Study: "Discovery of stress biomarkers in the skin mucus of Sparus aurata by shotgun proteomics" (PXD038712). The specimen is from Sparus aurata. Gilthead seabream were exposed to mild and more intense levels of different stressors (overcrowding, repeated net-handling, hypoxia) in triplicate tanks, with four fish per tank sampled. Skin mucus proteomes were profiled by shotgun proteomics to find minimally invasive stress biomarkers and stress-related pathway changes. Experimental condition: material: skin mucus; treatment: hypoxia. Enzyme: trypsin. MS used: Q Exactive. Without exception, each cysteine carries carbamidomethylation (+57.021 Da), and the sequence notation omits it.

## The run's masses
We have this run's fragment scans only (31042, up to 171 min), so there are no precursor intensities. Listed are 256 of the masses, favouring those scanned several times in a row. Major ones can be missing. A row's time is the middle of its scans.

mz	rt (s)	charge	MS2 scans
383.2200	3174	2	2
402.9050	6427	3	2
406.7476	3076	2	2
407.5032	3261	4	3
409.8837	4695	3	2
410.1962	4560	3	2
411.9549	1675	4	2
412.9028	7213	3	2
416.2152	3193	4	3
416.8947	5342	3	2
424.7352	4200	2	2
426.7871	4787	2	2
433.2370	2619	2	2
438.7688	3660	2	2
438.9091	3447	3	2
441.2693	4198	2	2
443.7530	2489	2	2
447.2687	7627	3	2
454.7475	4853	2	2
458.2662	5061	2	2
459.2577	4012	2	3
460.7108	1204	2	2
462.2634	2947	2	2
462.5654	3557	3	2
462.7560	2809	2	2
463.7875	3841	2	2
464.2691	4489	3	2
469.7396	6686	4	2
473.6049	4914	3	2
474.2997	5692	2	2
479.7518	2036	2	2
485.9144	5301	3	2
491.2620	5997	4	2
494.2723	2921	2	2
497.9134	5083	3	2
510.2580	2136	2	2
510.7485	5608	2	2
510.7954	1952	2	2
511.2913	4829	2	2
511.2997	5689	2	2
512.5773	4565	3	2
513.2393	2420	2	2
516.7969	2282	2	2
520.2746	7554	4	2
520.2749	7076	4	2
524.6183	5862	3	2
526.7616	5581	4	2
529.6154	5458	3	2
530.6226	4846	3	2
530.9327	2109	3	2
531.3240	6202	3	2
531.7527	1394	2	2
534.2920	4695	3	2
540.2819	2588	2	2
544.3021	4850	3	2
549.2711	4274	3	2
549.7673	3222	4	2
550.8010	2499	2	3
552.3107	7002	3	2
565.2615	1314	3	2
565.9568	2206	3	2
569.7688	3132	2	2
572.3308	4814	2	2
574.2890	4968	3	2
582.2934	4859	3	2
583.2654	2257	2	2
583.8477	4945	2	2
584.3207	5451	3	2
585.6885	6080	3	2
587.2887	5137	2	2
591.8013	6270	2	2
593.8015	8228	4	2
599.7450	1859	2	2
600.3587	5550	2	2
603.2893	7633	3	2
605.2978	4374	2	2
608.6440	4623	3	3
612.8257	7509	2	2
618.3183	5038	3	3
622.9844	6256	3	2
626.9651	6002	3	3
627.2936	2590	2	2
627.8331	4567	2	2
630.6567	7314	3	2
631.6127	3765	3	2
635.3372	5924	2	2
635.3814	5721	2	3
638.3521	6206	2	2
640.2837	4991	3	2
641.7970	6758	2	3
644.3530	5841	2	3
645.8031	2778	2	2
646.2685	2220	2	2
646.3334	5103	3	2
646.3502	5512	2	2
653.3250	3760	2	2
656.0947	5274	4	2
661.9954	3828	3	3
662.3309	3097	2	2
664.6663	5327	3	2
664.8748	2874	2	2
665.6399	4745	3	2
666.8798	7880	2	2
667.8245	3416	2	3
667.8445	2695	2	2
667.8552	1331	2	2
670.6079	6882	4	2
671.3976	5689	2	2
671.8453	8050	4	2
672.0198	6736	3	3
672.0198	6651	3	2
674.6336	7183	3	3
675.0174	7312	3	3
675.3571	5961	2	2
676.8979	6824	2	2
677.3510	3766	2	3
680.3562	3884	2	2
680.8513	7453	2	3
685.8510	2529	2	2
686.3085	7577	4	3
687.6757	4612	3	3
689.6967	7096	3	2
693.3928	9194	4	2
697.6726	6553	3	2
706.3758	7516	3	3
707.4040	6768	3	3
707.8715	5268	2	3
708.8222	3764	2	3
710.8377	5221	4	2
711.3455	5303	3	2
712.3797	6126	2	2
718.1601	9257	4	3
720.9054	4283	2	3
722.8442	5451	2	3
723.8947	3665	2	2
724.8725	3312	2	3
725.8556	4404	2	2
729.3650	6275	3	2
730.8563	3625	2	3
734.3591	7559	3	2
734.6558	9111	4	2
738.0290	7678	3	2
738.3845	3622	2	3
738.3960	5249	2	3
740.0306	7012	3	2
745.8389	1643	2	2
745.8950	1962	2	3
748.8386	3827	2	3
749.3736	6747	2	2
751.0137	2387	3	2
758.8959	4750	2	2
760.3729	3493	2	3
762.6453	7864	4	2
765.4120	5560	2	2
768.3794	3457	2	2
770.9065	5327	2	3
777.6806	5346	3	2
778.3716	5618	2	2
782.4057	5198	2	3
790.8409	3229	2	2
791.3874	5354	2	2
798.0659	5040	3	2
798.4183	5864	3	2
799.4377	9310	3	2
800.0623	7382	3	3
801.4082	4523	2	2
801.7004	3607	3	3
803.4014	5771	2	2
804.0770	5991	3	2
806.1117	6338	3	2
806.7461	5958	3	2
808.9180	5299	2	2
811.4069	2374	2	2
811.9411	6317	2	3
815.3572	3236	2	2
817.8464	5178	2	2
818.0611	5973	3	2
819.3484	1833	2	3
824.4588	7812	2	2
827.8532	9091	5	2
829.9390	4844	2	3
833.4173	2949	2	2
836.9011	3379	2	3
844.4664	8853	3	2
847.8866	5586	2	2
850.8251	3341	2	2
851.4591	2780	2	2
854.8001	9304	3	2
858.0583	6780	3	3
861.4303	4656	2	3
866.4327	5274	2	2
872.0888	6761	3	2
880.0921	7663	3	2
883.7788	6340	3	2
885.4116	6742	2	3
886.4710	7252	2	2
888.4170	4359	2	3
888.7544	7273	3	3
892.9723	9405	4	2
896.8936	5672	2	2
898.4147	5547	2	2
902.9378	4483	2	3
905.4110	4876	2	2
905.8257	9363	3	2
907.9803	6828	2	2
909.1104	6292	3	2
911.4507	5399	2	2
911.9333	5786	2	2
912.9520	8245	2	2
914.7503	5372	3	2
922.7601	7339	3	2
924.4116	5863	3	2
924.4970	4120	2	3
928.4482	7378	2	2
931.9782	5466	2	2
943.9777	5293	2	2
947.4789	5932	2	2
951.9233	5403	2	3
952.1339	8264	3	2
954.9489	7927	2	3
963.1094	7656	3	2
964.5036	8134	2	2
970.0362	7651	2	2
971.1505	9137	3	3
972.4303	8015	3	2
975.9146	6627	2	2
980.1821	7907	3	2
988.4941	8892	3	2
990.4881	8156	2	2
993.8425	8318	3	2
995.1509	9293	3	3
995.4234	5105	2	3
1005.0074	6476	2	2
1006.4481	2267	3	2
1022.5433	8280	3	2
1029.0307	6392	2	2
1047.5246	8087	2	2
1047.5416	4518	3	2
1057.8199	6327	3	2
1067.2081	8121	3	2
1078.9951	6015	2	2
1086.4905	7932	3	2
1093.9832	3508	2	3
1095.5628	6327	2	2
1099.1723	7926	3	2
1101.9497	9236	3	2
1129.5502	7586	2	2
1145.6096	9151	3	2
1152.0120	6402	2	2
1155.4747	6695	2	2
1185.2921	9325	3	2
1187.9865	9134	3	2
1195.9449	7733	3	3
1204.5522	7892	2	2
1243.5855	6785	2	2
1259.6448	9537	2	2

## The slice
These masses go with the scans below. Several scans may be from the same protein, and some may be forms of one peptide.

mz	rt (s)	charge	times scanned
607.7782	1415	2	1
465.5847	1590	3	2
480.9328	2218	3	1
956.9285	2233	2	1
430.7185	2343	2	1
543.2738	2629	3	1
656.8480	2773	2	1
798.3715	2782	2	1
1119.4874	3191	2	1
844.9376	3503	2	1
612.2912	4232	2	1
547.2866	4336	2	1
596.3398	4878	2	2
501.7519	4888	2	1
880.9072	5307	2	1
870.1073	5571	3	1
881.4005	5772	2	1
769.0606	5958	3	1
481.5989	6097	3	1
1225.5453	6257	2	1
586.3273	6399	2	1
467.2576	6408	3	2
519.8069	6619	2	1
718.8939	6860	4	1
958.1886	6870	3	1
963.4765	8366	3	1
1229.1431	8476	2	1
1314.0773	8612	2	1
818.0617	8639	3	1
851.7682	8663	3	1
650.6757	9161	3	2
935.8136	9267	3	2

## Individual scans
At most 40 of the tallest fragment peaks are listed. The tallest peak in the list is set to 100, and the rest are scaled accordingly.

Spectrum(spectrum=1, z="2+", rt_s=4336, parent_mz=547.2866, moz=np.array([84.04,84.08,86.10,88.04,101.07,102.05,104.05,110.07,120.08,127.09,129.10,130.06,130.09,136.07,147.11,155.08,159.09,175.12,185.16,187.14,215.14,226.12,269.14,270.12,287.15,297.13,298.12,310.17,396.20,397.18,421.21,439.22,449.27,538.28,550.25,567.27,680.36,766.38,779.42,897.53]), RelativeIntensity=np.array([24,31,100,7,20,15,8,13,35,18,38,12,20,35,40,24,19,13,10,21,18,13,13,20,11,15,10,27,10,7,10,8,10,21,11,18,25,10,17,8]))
Best hit: QWVIQEYK
Probability correct: 0.99
From: Protein farnesyltransferase/geranylgeranyltransferase type-1 subunit alpha (FNTA, A0A671YB80)
Assigned peaks:
84.04: imm(E-18)
84.08: imm(K-17)
86.10: imm(L/I)
101.07: a1
102.05: imm(E)
129.10: y1-18
130.09: y1-17
136.07: imm(Y)
147.11: y1
159.09: imm(W)
287.15: a2
297.13: b2-18
298.12: b2-17
310.17: y2
396.20: b3-18
397.18: b3-17
421.21: y3-18
439.22: y3
538.28: parent-18(2+)
550.25: y4-17
567.27: y4
680.36: y5
766.38: b6-18
779.42: y6

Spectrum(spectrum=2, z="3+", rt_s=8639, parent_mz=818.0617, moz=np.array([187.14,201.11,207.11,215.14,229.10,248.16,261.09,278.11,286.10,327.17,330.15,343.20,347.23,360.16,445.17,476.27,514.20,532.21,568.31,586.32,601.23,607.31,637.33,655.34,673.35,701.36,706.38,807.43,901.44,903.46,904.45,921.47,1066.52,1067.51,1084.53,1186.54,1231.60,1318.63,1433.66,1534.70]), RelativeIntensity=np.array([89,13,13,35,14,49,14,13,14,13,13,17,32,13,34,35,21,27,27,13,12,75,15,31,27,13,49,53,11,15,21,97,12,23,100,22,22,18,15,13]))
Best hit: none found

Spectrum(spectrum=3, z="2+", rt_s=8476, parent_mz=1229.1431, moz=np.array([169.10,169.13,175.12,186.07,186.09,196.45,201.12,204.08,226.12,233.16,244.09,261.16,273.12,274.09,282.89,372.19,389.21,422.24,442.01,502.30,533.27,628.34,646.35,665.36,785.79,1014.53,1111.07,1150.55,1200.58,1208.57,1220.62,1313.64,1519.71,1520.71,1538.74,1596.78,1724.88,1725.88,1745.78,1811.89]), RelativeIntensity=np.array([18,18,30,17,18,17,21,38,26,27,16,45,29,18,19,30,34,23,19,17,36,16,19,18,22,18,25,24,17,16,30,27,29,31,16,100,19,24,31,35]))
Best hit: FLSGQLSKPTTDFLQEYLQNK
Probability correct: 0.90
From: A kinase (PRKA) anchor protein 8-like (akap8l, A0A671TD72)
Assigned peaks:
186.09: internal GQ
201.12: internal LS
233.16: a2
261.16: b2
273.12: internal SGQ
372.19: y3-17
389.21: y3
502.30: y4
533.27: b5
628.34: b6-18
646.35: b6
665.36: y5
1220.62: parent-17(2+)
1596.78: y13
1724.88: y14
1725.88: y14+i

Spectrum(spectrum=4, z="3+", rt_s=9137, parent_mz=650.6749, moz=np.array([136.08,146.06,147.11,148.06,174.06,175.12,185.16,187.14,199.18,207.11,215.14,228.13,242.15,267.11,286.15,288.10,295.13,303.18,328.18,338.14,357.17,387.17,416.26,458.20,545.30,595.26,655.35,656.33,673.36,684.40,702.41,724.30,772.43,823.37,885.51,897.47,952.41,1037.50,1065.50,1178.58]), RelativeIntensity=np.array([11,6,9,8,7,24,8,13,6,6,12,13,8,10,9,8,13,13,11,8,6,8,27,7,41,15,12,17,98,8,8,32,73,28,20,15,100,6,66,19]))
Best hit: [+42.0106]-MNVAHEVELLVQEIQR
Probability correct: 0.99
From: Costars family protein ABRACL (ABRACL, A0A671VU70)
Assigned peaks:
146.06: a1
174.06: b1
175.12: y1
228.13: internal VQ
242.15: internal IQ
267.11: internal HE
286.15: y2-17
288.10: b2
303.18: y2
328.18: y5-18(2+)
338.14: internal AHE
357.17: internal VQE
387.17: b3
416.26: y3
458.20: b4
545.30: y4
595.26: b5
655.35: y5-18
656.33: y5-17
673.36: y5
724.30: b6
772.43: y6
823.37: b7
885.51: y7
952.41: b8
1037.50: a9
1065.50: b9
1178.58: b10

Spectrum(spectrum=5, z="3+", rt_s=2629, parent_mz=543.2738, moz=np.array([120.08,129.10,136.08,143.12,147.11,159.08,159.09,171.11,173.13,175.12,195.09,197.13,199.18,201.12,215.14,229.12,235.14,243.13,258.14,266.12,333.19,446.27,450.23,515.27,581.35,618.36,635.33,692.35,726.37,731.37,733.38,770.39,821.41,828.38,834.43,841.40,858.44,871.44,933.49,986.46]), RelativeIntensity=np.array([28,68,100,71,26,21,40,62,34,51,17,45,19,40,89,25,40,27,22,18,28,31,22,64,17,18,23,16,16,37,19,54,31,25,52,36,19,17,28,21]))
Best hit: VAVEDKDTPGTPGWR
Probability correct: 0.90
From: Cadherin 26, tandem duplicate 1 (A0A671W4A9)
Assigned peaks:
143.12: a2
159.09: imm(W)
171.11: b2
175.12: y1
258.14: y4(2+)
515.27: y4
770.39: y7
871.44: y8
986.46: y9

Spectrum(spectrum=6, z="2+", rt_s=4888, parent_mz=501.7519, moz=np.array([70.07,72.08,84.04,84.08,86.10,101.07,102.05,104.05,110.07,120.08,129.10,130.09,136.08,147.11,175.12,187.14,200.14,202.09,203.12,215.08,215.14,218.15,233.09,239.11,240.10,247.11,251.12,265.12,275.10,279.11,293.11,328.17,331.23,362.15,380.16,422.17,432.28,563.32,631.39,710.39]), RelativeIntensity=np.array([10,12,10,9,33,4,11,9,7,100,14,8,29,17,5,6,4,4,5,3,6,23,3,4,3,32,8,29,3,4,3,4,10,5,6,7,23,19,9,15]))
Best hit: EYFMTLAK
Probability correct: 0.99
From: Deoxycytidylate deaminase (A0A671XA58)
Assigned peaks:
84.04: imm(E-18)
84.08: imm(K-17)
86.10: imm(L/I)
102.05: a1
104.05: imm(M)
120.08: imm(F)
129.10: y1-18
130.09: y1-17
136.08: imm(Y)
147.11: y1
187.14: internal TL-28
200.14: y2-18
215.08: internal MT-18
215.14: internal TL
218.15: y2
233.09: internal MT
251.12: internal FM-28
265.12: a2
275.10: b2-18
279.11: internal FM
293.11: b2
331.23: y3
362.15: internal FMT-18
380.16: internal FMT
422.17: b3-18
432.28: y4
563.32: y5
710.39: y6

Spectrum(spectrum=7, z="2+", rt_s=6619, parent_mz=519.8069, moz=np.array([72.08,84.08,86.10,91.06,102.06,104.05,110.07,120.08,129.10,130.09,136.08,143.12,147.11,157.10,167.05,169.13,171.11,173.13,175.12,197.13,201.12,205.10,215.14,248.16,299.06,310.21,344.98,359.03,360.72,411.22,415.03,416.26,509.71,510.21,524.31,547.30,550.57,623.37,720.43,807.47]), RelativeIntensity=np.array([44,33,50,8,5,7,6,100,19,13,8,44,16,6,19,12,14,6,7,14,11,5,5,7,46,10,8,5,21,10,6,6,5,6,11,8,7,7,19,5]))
Best hit: unassigned

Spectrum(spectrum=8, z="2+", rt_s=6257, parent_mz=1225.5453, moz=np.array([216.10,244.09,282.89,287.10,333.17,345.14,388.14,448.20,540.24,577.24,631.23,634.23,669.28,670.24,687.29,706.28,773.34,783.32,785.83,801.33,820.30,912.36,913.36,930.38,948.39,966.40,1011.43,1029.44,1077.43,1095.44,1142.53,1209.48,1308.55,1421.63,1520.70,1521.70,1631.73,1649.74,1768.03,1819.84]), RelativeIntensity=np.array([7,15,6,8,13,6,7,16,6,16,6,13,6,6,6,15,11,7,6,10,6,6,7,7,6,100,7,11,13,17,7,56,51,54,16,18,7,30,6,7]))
Best hit: NETGGGDGIEVLVNEPYEEDGEK
Probability correct: 0.95
From: Phosphatidylinositol transfer protein beta isoform (LOC115582027, A0A671YA58)
Assigned peaks:
216.10: a2
244.09: b2
287.10: internal GGGD
333.17: y3
345.14: b3
448.20: y4
577.24: y5
631.23: b7
634.23: internal PYEED
670.24: b8-18
706.28: y6
773.34: a9
783.32: b9-18
801.33: b9
912.36: b10-18
930.38: b10
948.39: y8-18
966.40: y8
1011.43: b11-18
1029.44: b11
1077.43: y9-18
1095.44: y9
1142.53: b12
1209.48: y10
1308.55: y11
1421.63: y12
1520.70: y13
1521.70: y13+i
1631.73: y14-18
1649.74: y14
1819.84: y16

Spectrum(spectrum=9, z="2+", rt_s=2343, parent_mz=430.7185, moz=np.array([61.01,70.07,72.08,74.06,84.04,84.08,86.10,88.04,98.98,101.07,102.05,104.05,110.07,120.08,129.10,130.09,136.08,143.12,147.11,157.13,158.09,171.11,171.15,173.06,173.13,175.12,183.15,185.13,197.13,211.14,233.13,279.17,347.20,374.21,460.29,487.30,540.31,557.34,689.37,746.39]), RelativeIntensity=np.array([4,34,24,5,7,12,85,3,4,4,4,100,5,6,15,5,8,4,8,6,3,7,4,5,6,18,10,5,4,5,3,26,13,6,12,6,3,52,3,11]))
Best hit: DGMPLTAR
Probability correct: 0.99
From: Peroxiredoxin-6 (prdx6, A0A671V7L5)
Assigned peaks:
70.07: imm(P)
74.06: imm(T)
86.10: imm(L/I)
88.04: a1
104.05: imm(M)
158.09: y1-17
173.06: b2
175.12: y1
183.15: internal PL-28
211.14: internal PL
279.17: y5(2+)
347.20: y3
460.29: y4
540.31: y5-17
557.34: y5

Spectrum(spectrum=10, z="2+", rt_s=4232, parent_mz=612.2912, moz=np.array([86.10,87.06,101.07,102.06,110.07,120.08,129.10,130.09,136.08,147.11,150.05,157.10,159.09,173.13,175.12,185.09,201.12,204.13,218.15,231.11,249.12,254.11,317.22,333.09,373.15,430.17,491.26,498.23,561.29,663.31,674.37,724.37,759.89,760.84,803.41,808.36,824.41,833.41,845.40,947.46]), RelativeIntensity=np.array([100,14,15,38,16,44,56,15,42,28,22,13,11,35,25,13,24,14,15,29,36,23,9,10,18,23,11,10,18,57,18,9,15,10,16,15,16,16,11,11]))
Best hit: EFNGLGDCLAK
Probability correct: 0.99
From: ADP/ATP translocase (si:dkey-251i10.1, A0A671YVT8)
Assigned peaks:
86.10: imm(L/I)
87.06: imm(N)
102.06: a1
120.08: imm(F)
129.10: y1-18
130.09: y1-17
147.11: y1
201.12: y2-17
218.15: y2
249.12: a2
333.09: internal GDC
373.15: b3-18
430.17: b4-18
491.26: y4
663.31: y6
833.41: y8
947.46: y9

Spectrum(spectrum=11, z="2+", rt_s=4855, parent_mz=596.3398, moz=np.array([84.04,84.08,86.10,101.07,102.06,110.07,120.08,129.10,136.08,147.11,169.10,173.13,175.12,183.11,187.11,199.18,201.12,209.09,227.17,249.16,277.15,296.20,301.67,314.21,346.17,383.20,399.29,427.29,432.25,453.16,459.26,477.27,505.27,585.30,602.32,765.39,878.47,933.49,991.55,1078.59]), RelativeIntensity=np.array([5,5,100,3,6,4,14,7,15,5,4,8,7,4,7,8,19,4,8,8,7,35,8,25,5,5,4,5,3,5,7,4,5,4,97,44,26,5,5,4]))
Best hit: LSILYPATTGR
Probability correct: 0.80
Other candidates: LSLLYPATTGR (0.15)
From: Peroxiredoxin-6 (prdx6, A0A671V7L5)
Assigned peaks under the best match:
86.10: imm(L/I)
136.08: imm(Y)
169.10: internal PA
173.13: a2
175.12: y1
183.11: b2-18
199.18: internal IL-28
201.12: b2
227.17: internal IL
249.16: internal LY-28
277.15: internal LY
296.20: b3-18
301.67: y6(2+)
314.21: b3
383.20: y7(2+)
399.29: a4
427.29: b4
477.27: internal SILY
505.27: y5
585.30: y6-17
602.32: y6
765.39: y7
878.47: y8
991.55: y9
1078.59: y10

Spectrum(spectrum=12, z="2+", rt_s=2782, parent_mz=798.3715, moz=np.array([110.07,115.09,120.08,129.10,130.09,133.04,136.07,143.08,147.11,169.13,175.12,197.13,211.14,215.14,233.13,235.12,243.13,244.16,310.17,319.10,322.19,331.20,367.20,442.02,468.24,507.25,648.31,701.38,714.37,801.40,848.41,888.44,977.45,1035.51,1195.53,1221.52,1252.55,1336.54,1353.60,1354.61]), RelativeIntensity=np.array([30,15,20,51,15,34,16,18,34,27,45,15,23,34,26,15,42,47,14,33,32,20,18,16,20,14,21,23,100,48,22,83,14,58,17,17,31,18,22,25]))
Best hit: LETGCFSSPGAGTSPK
Probability correct: 0.99
From: Pentraxin 3 (PTX3, A0A671Y7U3)
Assigned peaks:
120.08: imm(F)
129.10: y1-18
130.09: y1-17
133.04: imm(C(cam))
147.11: y1
215.14: a2
243.13: b2
244.16: y2
319.10: internal TGC
331.20: y3
714.37: y8
801.40: y9
888.44: y10
1035.51: y11
1195.53: y12
1252.55: y13
1353.60: y14
1354.61: y14+i

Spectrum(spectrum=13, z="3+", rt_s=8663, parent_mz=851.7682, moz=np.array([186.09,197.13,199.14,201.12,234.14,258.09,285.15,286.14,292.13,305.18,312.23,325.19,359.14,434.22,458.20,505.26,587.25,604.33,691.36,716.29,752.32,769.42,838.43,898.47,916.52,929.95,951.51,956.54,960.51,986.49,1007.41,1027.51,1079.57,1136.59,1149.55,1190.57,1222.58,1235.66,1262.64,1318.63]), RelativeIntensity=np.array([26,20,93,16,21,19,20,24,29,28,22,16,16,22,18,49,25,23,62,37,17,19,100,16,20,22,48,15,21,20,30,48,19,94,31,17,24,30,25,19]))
Best hit: VVLPCTVEEYQVGQLFSVAEASK
Probability correct: 0.99
From: Phosphatidylinositol transfer protein beta isoform (LOC115582027, A0A671YA58)
Assigned peaks:
186.09: internal GQ
199.14: b2
201.12: internal TV
234.14: y2
258.09: internal PC
285.15: internal QVG
292.13: internal YQ
305.18: y3
312.23: b3
359.14: internal PCT
434.22: y4
458.20: internal PCTV
505.26: y5
587.25: internal PCTVE
604.33: y6
691.36: y7
716.29: internal PCTVEE
769.42: b7
838.43: y8
898.47: b8
951.51: y9
1027.51: b9
1079.57: y10
1136.59: y11
1190.57: b10
1235.66: y12
1318.63: b11

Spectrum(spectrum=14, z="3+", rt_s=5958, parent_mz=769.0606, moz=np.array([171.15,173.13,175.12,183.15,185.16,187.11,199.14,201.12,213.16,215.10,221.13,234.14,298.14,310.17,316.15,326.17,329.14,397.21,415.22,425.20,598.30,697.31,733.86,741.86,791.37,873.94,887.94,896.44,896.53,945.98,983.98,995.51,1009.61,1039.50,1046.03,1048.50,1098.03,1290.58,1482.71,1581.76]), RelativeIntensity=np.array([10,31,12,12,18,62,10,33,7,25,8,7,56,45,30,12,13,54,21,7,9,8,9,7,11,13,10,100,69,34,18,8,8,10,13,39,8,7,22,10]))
Best hit: DVTVVPIDIADRSQVSNADYK
Probability correct: 0.90
From: Phosphatidylinositol transfer protein beta isoform (LOC115582027, A0A671YA58)
Assigned peaks:
171.15: internal VV-28
173.13: internal VT-28
187.11: a2
199.14: internal VV
201.12: internal VT
215.10: b2
298.14: b3-18
310.17: y2
316.15: b3
326.17: internal PID
397.21: b4-18
415.22: b4
425.20: y3
697.31: y6
733.86: y13(2+)
791.37: y14(2+)
887.94: y16-17(2+)
896.44: y16(2+)
945.98: y17(2+)
995.51: y18(2+)
1046.03: y19(2+)

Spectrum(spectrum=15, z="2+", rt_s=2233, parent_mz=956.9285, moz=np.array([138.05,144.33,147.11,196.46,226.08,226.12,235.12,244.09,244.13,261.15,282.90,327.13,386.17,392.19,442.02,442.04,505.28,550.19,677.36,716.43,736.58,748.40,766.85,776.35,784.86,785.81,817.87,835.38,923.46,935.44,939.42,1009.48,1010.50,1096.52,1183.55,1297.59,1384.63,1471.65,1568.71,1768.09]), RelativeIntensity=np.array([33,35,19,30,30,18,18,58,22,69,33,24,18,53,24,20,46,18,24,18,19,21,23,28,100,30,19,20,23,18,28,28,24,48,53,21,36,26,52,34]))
Best hit: ENTPSSNSSSSSATALMNK
Probability correct: 0.99
From: mRNA decay activator protein ZFP36 (ZFP36L2, A0A671V7L2)
Assigned peaks:
147.11: y1
226.08: b2-18
244.09: b2
244.13: y2-17
261.15: y2
327.13: b3-18
386.17: internal PSSN
392.19: y3
505.28: y4
677.36: y6
748.40: y7
776.35: y16-17(2+)
784.86: y16(2+)
835.38: y17(2+)
1009.48: y10
1096.52: y11
1183.55: y12
1297.59: y13
1384.63: y14
1471.65: y15
1568.71: y16

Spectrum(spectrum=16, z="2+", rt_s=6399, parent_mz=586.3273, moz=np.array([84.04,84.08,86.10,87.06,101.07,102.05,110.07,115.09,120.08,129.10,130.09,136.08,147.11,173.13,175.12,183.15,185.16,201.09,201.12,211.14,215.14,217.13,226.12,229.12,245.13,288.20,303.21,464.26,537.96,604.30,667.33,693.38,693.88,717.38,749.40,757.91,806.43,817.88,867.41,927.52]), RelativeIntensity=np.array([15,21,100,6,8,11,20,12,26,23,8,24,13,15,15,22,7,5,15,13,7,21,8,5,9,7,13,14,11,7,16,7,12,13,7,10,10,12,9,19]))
Best hit: PFPIIADDKR
Probability correct: 0.99
From: Peroxiredoxin-6 (prdx6, A0A671V7L5)
Assigned peaks:
84.08: imm(K-17)
86.10: imm(L/I)
120.08: imm(F)
175.12: y1
217.13: a2
245.13: b2
303.21: y2
464.26: y8(2+)
604.30: y5
717.38: y6
927.52: y8

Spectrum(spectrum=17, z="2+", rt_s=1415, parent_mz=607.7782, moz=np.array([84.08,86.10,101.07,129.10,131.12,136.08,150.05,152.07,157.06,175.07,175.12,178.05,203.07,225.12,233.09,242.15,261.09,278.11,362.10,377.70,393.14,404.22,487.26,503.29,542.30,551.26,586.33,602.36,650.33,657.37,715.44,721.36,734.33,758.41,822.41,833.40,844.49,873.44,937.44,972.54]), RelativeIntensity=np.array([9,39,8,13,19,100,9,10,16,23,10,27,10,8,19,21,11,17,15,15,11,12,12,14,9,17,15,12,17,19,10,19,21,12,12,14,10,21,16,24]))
Best hit: YNDTAVM[+15.9949]AASR
Probability correct: 0.99
From: Deoxycytidylate deaminase (A0A671XA58)
Assigned peaks:
136.08: imm(Y)
175.12: y1
261.09: b2-17
278.11: b2
393.14: b3
404.22: y4
487.26: y5-64
551.26: y5
586.33: y6-64
650.33: y6
657.37: y7-64
721.36: y7
758.41: y8-64
822.41: y8
873.44: y9-64
937.44: y9

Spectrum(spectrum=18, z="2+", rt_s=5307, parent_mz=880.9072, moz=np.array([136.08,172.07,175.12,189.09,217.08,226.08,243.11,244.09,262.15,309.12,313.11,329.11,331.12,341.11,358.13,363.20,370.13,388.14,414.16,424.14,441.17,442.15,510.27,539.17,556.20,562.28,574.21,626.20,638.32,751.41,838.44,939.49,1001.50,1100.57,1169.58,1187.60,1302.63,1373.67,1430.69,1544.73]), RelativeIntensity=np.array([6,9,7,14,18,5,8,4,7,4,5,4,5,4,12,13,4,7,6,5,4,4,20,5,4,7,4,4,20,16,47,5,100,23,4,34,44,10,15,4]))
Best hit: SENGADSVYSLQFTSR
Probability correct: 0.99
From: Cystatin kininogen-type domain-containing protein (kng1, A0A671TP38)
Assigned peaks:
136.08: imm(Y)
172.07: internal NG
175.12: y1
189.09: a2
217.08: b2
226.08: internal EN-18
243.11: internal NGA
244.09: internal EN
262.15: y2
313.11: b3-18
331.12: b3
358.13: internal NGAD
363.20: y3
370.13: b4-18
388.14: b4
441.17: b5-18
442.15: b5-17
510.27: y4
556.20: b6-18
574.21: b6
638.32: y5
751.41: y6
838.44: y7
1001.50: y8
1100.57: y9
1169.58: y10-18
1187.60: y10
1302.63: y11
1373.67: y12
1430.69: y13
1544.73: y14

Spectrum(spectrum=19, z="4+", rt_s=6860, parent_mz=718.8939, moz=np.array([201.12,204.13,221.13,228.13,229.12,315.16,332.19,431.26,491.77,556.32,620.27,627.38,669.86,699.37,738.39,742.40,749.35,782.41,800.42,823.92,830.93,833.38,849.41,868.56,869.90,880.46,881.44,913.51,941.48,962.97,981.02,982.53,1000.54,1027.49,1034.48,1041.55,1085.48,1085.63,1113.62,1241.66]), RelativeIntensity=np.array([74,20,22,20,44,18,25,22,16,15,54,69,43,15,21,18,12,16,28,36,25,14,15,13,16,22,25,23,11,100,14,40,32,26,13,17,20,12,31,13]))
Best hit: VTDRNITLSLVANPSHLEAVDPVVQGK
Probability correct: 0.99
From: 2-oxoglutarate dehydrogenase complex component E1 (OGDH, A0A671TLU4)
Assigned peaks:
201.12: b2
204.13: y2
228.13: internal NI
315.16: y3-17
332.19: y3
431.26: y4
491.77: b9-18(2+)
627.38: y6
699.37: b6
738.39: y14(2+)
742.40: y7
782.41: b7-18
800.42: b7
830.93: y16(2+)
880.46: y17(2+)
913.51: b8
981.02: b18(2+)
982.53: b9-18
1000.54: b9
1041.55: y10
1085.63: a10
1113.62: b10

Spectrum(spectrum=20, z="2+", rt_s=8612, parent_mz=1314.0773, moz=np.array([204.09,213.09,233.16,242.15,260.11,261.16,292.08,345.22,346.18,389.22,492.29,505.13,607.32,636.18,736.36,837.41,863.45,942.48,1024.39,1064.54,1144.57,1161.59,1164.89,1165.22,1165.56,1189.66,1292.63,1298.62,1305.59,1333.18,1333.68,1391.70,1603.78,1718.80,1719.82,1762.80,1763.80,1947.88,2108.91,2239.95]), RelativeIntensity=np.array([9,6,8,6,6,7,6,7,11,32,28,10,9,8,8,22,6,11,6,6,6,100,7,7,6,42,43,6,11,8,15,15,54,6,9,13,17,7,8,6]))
Best hit: FLQMCNDDPDVMPNITEDFAVR
Probability correct: 0.99
From: 2-oxoglutarate dehydrogenase complex component E1 (OGDH, A0A671TLU4)
Assigned peaks:
213.09: internal DP
233.16: a2
242.15: internal LQ
260.11: internal QM
261.16: b2
292.08: internal MC
345.22: y3
389.22: b3
492.29: y4
505.13: internal CNDD
607.32: y5
736.36: y6
837.41: y7
1024.39: b8
1064.54: y9
1144.57: y10-17
1161.59: y10
1292.63: y11
1391.70: y12
1603.78: y14
1718.80: y15
1719.82: y15+i
1947.88: y17

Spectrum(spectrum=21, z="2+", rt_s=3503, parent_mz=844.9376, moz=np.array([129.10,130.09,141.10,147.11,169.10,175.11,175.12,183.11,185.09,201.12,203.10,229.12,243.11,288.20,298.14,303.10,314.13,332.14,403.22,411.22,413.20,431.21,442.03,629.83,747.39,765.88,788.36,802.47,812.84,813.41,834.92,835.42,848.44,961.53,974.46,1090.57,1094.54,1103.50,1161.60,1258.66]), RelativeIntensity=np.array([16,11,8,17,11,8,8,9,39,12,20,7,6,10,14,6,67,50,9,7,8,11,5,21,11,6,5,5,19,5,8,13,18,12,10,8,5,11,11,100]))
Best hit: TTEVPAELTSNAQTVK
Probability correct: 0.99
From: Long-chain-fatty-acid--CoA ligase ACSBG2 (ACSBG2, A0A671WSG9)
Assigned peaks:
129.10: y1-18
130.09: y1-17
141.10: internal PA-28
147.11: y1
169.10: internal PA
175.11: a2
183.11: internal TV-18
185.09: b2-18
201.12: internal TV
203.10: b2
229.12: internal EV
298.14: internal PAE
314.13: b3-18
332.14: b3
403.22: a4
411.22: internal PAEL
413.20: b4-18
431.21: b4
629.83: y12(2+)
747.39: y7
848.44: y8
961.53: y9
1090.57: y10
1161.60: y11
1258.66: y12

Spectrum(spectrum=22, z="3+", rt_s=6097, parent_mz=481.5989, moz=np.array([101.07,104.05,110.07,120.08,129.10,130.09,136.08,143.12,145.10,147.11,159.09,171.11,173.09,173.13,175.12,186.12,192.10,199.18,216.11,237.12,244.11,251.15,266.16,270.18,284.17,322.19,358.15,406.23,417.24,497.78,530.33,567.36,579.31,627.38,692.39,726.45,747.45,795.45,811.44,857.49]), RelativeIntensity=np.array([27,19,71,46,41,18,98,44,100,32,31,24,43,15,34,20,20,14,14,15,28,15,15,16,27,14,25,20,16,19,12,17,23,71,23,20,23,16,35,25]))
Best hit: YTALHMVPLIER
Probability correct: 0.99
From: Cytoplasmic FMR1-interacting protein (CYFIP1, A0A671VVB8)
Assigned peaks:
104.05: imm(M)
110.07: imm(H)
136.08: imm(Y)
175.12: y1
237.12: a2
322.19: internal ALH
417.24: y3
497.78: y8(2+)
530.33: y4
627.38: y5
726.45: y6
857.49: y7

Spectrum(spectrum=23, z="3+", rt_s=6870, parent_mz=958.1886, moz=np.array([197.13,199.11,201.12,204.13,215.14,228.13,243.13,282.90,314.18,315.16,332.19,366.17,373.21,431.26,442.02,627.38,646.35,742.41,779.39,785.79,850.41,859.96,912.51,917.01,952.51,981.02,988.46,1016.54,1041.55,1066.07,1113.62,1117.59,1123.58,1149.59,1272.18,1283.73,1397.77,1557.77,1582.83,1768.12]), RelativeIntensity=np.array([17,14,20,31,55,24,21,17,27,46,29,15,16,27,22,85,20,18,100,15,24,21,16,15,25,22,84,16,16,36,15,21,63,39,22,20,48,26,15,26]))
The same neutral mass as scan 19, in a different charge state and at about the same time. Shared peaks include that scan's b10, b18(2+), y2, y3, y4, y6, y7 and y10.
Best hit: VTDRNITLSLVANPSHLEAVDPVVQGK
Probability correct: 0.99
From: 2-oxoglutarate dehydrogenase complex component E1 (OGDH, A0A671TLU4)
Assigned peaks:
197.13: internal PV
201.12: b2
204.13: y2
215.14: internal IT
228.13: internal NI
243.13: internal LE
314.18: y3-18
315.16: y3-17
332.19: y3
431.26: y4
627.38: y6
646.35: y12(2+)
742.41: y7
859.96: b16(2+)
912.51: y9
952.51: parent-17(3+)
981.02: b18(2+)
1016.54: b19(2+)
1041.55: y10
1066.07: b20(2+)
1113.62: b10
1123.58: b21(2+)
1283.73: b12
1397.77: b13

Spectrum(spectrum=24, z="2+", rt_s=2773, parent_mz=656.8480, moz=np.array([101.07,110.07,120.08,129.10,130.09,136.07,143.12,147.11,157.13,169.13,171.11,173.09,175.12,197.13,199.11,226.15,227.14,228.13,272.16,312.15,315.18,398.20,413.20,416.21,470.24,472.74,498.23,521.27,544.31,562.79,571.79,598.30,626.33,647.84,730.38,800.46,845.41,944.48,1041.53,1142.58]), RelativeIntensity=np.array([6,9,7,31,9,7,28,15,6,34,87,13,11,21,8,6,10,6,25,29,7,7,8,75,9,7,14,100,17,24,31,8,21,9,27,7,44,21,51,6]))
Best hit: VATPVDWKPGDK
Probability correct: 0.99
From: Peroxiredoxin-6 (prdx6, A0A671V7L5)
Assigned peaks:
129.10: y1-18
130.09: y1-17
143.12: a2
147.11: y1
169.13: internal PV-28
171.11: b2
173.09: internal AT
197.13: internal PV
199.11: internal TP
226.15: internal KP
272.16: b3
312.15: internal PVD
315.18: internal WK
398.20: y4-18
413.20: internal TPVD
416.21: y4
472.74: y8(2+)
498.23: internal PVDW
521.27: y9(2+)
544.31: y5
562.79: y10-18(2+)
571.79: y10(2+)
598.30: y11-18(2+)
626.33: internal PVDWK
647.84: parent-18(2+)
730.38: y6
845.41: y7
944.48: y8
1041.53: y9
1142.58: y10

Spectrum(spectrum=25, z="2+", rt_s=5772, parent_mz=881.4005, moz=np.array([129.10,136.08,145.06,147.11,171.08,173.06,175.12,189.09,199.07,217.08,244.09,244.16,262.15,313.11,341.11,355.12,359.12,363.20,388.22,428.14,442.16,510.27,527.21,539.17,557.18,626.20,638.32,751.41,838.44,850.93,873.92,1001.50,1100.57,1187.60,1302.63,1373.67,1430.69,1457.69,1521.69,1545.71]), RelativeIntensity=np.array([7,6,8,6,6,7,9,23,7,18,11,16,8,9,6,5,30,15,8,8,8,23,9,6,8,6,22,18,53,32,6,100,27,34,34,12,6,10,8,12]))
Compared with scan 18, the neutral mass is about 0.99 Da heavier. The peaks in common include scan 18's y6, y7, y8, y9, y10, y11, y12 and y13. Shifted by that mass: scan 18's y14 to 1545.71.
Best hit: SEN[+0.9840]GADSVYSLQFTSR
Probability correct: 0.98
From: Cystatin kininogen-type domain-containing protein (kng1, A0A671TP38)
Assigned peaks:
136.08: imm(Y)
145.06: internal N[+0.9840]G-28
173.06: internal N[+0.9840]G
175.12: y1
189.09: a2
199.07: b2-18
217.08: b2
244.09: internal N[+0.9840]GA
262.15: y2
359.12: internal N[+0.9840]GAD
363.20: y3
442.16: b5-18
510.27: y4
557.18: b6-18
638.32: y5
751.41: y6
838.44: y7
1001.50: y8
1100.57: y9
1187.60: y10
1302.63: y11
1373.67: y12
1430.69: y13
1545.71: y14

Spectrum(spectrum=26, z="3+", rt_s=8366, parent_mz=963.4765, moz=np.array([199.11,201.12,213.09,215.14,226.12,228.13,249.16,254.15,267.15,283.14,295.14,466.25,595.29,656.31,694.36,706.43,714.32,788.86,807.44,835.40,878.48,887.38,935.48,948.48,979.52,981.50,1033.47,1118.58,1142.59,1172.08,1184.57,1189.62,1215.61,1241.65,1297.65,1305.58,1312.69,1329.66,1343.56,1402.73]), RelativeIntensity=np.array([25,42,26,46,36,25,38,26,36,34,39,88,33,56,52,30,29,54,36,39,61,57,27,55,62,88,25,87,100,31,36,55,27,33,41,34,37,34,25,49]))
Best hit: WGVNAQPYSGSPANFAVYTAIVEPHGR
Probability correct: 0.90
From: Serine hydroxymethyltransferase (SHMT1, A0A671WIA5)
Assigned peaks:
283.14: internal PAN
466.25: y4
595.29: y5
656.31: b6
694.36: y6
807.44: y7
878.48: y8
979.52: y9
1142.59: y10
1172.08: y22-18(2+)
1241.65: y11
1312.69: y12

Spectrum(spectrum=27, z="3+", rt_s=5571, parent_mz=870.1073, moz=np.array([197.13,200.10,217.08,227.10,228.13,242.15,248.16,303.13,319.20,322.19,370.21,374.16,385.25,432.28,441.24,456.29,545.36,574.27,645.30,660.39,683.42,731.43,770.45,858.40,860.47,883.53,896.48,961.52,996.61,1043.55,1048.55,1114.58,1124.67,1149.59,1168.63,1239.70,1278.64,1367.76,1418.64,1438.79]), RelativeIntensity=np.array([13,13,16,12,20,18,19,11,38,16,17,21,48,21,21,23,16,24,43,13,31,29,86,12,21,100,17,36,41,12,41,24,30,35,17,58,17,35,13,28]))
Best hit: AAVQAKPETFASEETSTEADLLATK
Probability correct: 0.99
From: Uncharacterized LOC115576412 (LOC115576412, A0A671WK44)
Assigned peaks:
242.15: b3
248.16: y2
319.20: y3
322.19: y6-17(2+)
370.21: b4
432.28: y4
441.24: b5
545.36: y5
660.39: y6
731.43: y7
860.47: y8
896.48: b9
961.52: y9
1043.55: b10
1048.55: y10
1114.58: b11
1149.59: y11
1278.64: y12

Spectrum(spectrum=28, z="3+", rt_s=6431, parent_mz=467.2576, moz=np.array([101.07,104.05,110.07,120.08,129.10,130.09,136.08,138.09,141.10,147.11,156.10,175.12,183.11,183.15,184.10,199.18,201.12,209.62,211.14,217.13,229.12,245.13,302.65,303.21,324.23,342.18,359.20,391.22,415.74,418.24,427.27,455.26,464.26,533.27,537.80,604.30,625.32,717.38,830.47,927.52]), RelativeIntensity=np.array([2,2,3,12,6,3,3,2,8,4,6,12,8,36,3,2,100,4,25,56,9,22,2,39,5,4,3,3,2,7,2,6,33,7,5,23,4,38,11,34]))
Relative to scan 16, this peptide measures about 228.11 Da heavier. Recurring here: scan 16's y1, y2, y5, y6, y8 and y8(2+).
Best hit: DLPFPIIADDKR
Probability correct: 0.99
From: Peroxiredoxin-6 (prdx6, A0A671V7L5)
Assigned peaks:
120.08: imm(F)
175.12: y1
183.15: internal LP-28
201.12: a2
209.62: y3(2+)
211.14: internal LP
217.13: internal PF-28
229.12: b2
245.13: internal PF
302.65: y5(2+)
303.21: y2
324.23: internal PII
342.18: internal PFP
359.20: y6(2+)
391.22: y10(3+)
415.74: y7(2+)
418.24: y3
455.26: y8-18(2+)
464.26: y8(2+)
533.27: y4
537.80: y9(2+)
604.30: y5
625.32: internal PIIADD
717.38: y6
830.47: y7
927.52: y8

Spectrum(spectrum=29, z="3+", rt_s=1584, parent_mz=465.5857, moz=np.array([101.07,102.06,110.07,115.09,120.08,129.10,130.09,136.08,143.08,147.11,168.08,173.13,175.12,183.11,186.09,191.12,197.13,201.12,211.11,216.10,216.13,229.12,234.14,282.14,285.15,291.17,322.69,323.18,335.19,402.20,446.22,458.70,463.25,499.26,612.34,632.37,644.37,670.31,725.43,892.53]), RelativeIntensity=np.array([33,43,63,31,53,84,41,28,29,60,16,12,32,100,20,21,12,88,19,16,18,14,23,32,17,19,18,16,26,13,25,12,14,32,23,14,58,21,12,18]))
Best hit: RVENLIHEQEK
Probability correct: 0.90
From: Phosphatidylinositol transfer protein beta isoform (LOC115582027, A0A671YA58)
Assigned peaks:
101.07: imm(Q)
102.06: imm(E)
110.07: imm(H)
120.08: b2-17(2+)
129.10: y1-18
130.09: y1-17
147.11: y1
499.26: b4
612.34: b5
670.31: y5
725.43: b6

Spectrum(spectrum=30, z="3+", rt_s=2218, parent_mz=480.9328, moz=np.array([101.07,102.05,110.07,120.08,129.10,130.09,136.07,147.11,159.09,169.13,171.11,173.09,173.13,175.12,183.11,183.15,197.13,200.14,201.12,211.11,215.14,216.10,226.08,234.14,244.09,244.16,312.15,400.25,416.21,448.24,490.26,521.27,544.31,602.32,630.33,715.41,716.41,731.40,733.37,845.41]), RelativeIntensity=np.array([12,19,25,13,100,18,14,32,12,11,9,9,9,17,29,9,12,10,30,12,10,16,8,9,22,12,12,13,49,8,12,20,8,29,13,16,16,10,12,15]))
Compared with scan 24, the neutral mass is about 128.10 Da heavier. The peaks in common include scan 24's y1, y4, y5, y7 and y9(2+). Moved by the same mass: that scan's b3 to 400.25 (b4 here).
Best hit: KVATPVDWKPGDK
Probability correct: 0.90
From: Peroxiredoxin-6 (prdx6, A0A671V7L5)
Assigned peaks:
129.10: y1-18
130.09: y1-17
147.11: y1
159.09: imm(W)
312.15: internal PVD
400.25: b4
416.21: y4
521.27: y9(2+)
544.31: y5
845.41: y7

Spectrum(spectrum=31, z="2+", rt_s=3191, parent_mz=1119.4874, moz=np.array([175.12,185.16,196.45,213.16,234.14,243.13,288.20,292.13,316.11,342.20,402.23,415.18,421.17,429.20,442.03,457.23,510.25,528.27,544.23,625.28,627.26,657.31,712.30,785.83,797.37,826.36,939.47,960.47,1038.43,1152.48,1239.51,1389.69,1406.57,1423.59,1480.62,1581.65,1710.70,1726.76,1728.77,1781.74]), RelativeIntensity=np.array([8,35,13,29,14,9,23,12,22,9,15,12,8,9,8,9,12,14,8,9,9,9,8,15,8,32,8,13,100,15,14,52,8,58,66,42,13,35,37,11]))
Best hit: VIEDAETGPSSNPDSNDFESK
Probability correct: 0.99
From: Uncharacterized LOC115576412 (LOC115576412, A0A671WK44)
Assigned peaks:
185.16: a2
213.16: b2
234.14: y2
243.13: internal IE
316.11: internal EDA
342.20: b3
429.20: internal IEDA
457.23: b4
510.25: y4
528.27: b5
625.28: y5
657.31: b6
712.30: y13(2+)
797.37: b8-18
826.36: y7
1038.43: y9
1152.48: y10
1239.51: y11
1406.57: y13-17
1423.59: y13
1480.62: y14
1581.65: y15
1710.70: y16
1781.74: y17

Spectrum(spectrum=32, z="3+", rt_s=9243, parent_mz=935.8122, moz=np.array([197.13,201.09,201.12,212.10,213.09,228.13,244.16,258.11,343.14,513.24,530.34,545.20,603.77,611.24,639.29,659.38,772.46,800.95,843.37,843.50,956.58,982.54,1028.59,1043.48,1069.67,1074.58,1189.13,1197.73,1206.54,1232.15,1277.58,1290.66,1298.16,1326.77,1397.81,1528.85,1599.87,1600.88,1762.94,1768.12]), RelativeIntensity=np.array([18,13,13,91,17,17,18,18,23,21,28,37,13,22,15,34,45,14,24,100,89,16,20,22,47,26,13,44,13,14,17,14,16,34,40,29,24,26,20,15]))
Best hit: PNMSDLGQSLYAMAEQLIALENRLK
Probability correct: 0.99
From: Complement C1q-like protein 4 (LOC115589657, A0A671VUV6)
Assigned peaks:
201.09: internal AE
201.12: internal SL
212.10: b2
258.11: internal EQ
343.14: b3
530.34: y4
545.20: b5
659.38: y5
772.46: y6
843.37: b8
843.50: y7
956.58: y8
1043.48: b10
1069.67: y9
1074.58: y19(2+)
1197.73: y10
1206.54: b11
1232.15: y22(2+)
1277.58: b12
1326.77: y11
1397.81: y12
1528.85: y13
1599.87: y14
1600.88: y14+i
1762.94: y15

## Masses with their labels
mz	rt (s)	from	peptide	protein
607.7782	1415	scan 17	YNDTAVM[+15.9949]AASR	Deoxycytidylate deaminase (A0A671XA58)
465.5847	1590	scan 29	RVENLIHEQEK	Phosphatidylinositol transfer protein beta isoform (A0A671YA58)
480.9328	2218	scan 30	KVATPVDWKPGDK	prdx6
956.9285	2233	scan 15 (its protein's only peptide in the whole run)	ENTPSSNSSSSSATALMNK	ZFP36L2 (rests on one peptide)
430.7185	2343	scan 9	DGMPLTAR	prdx6
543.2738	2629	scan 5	VAVEDKDTPGTPGWR	Cadherin 26, tandem duplicate 1 (A0A671W4A9)
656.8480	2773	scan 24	VATPVDWKPGDK	prdx6
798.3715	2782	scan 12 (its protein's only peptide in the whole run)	LETGCFSSPGAGTSPK	PTX3 (rests on one peptide)
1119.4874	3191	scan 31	VIEDAETGPSSNPDSNDFESK	Uncharacterized LOC115576412 (A0A671WK44)
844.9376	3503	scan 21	TTEVPAELTSNAQTVK	ACSBG2
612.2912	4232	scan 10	EFNGLGDCLAK	si:dkey-251i10.1
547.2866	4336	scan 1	QWVIQEYK	FNTA
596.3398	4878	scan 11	LSILYPATTGR (I or L uncertain)	prdx6
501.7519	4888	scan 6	EYFMTLAK	Deoxycytidylate deaminase (A0A671XA58)
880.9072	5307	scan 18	SENGADSVYSLQFTSR	kng1
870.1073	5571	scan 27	AAVQAKPETFASEETSTEADLLATK	Uncharacterized LOC115576412 (A0A671WK44)
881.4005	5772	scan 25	SEN[+0.9840]GADSVYSLQFTSR	kng1
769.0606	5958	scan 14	DVTVVPIDIADRSQVSNADYK	Phosphatidylinositol transfer protein beta isoform (A0A671YA58)
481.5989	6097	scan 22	YTALHMVPLIER	CYFIP1
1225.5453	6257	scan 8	NETGGGDGIEVLVNEPYEEDGEK	Phosphatidylinositol transfer protein beta isoform (A0A671YA58)
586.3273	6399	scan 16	PFPIIADDKR	prdx6
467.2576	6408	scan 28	DLPFPIIADDKR	prdx6
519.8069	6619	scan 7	unassigned	-
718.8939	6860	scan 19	VTDRNITLSLVANPSHLEAVDPVVQGK	OGDH
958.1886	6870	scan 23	VTDRNITLSLVANPSHLEAVDPVVQGK	OGDH
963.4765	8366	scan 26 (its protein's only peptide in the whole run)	WGVNAQPYSGSPANFAVYTAIVEPHGR	SHMT1 (rests on one peptide)
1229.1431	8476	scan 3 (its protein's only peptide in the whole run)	FLSGQLSKPTTDFLQEYLQNK	akap8l (rests on one peptide)
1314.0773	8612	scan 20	FLQMCNDDPDVMPNITEDFAVR	OGDH
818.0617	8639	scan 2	unassigned	-
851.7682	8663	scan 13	VVLPCTVEEYQVGQLFSVAEASK	Phosphatidylinositol transfer protein beta isoform (A0A671YA58)
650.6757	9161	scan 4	[+42.0106]-MNVAHEVELLVQEIQR	ABRACL
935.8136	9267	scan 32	PNMSDLGQSLYAMAEQLIALENRLK	Complement C1q-like protein 4 (A0A671VUV6)

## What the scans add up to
- Scans 6 and 17: 2 peptides of Deoxycytidylate deaminase (A0A671XA58). These scans cover residues 47-54 and 163-173 of its 212 residues.
- Scans 8, 13, 14 and 29: 4 peptides of Phosphatidylinositol transfer protein beta isoform (LOC115582027, A0A671YA58). These scans cover residues 9-54, 135-155 and 206-216 of its 269 residues.
- Scans 9, 11, 16, 24, 28 and 30: 6 peptides of Peroxiredoxin-6 (prdx6, A0A671V7L5). These scans cover residues 95-106, 123-130, 143-153 and 172-184 of its 229 residues.
- Scans 19, 20 and 23: 2 peptides of 2-oxoglutarate dehydrogenase complex component E1 (OGDH, A0A671TLU4). These scans cover residues 356-382 and 793-814 of its 1018 residues.
- Scans 27 and 31: 2 peptides of Uncharacterized LOC115576412 (LOC115576412, A0A671WK44). These scans cover residues 958-982 and 1270-1290 of its 2113 residues.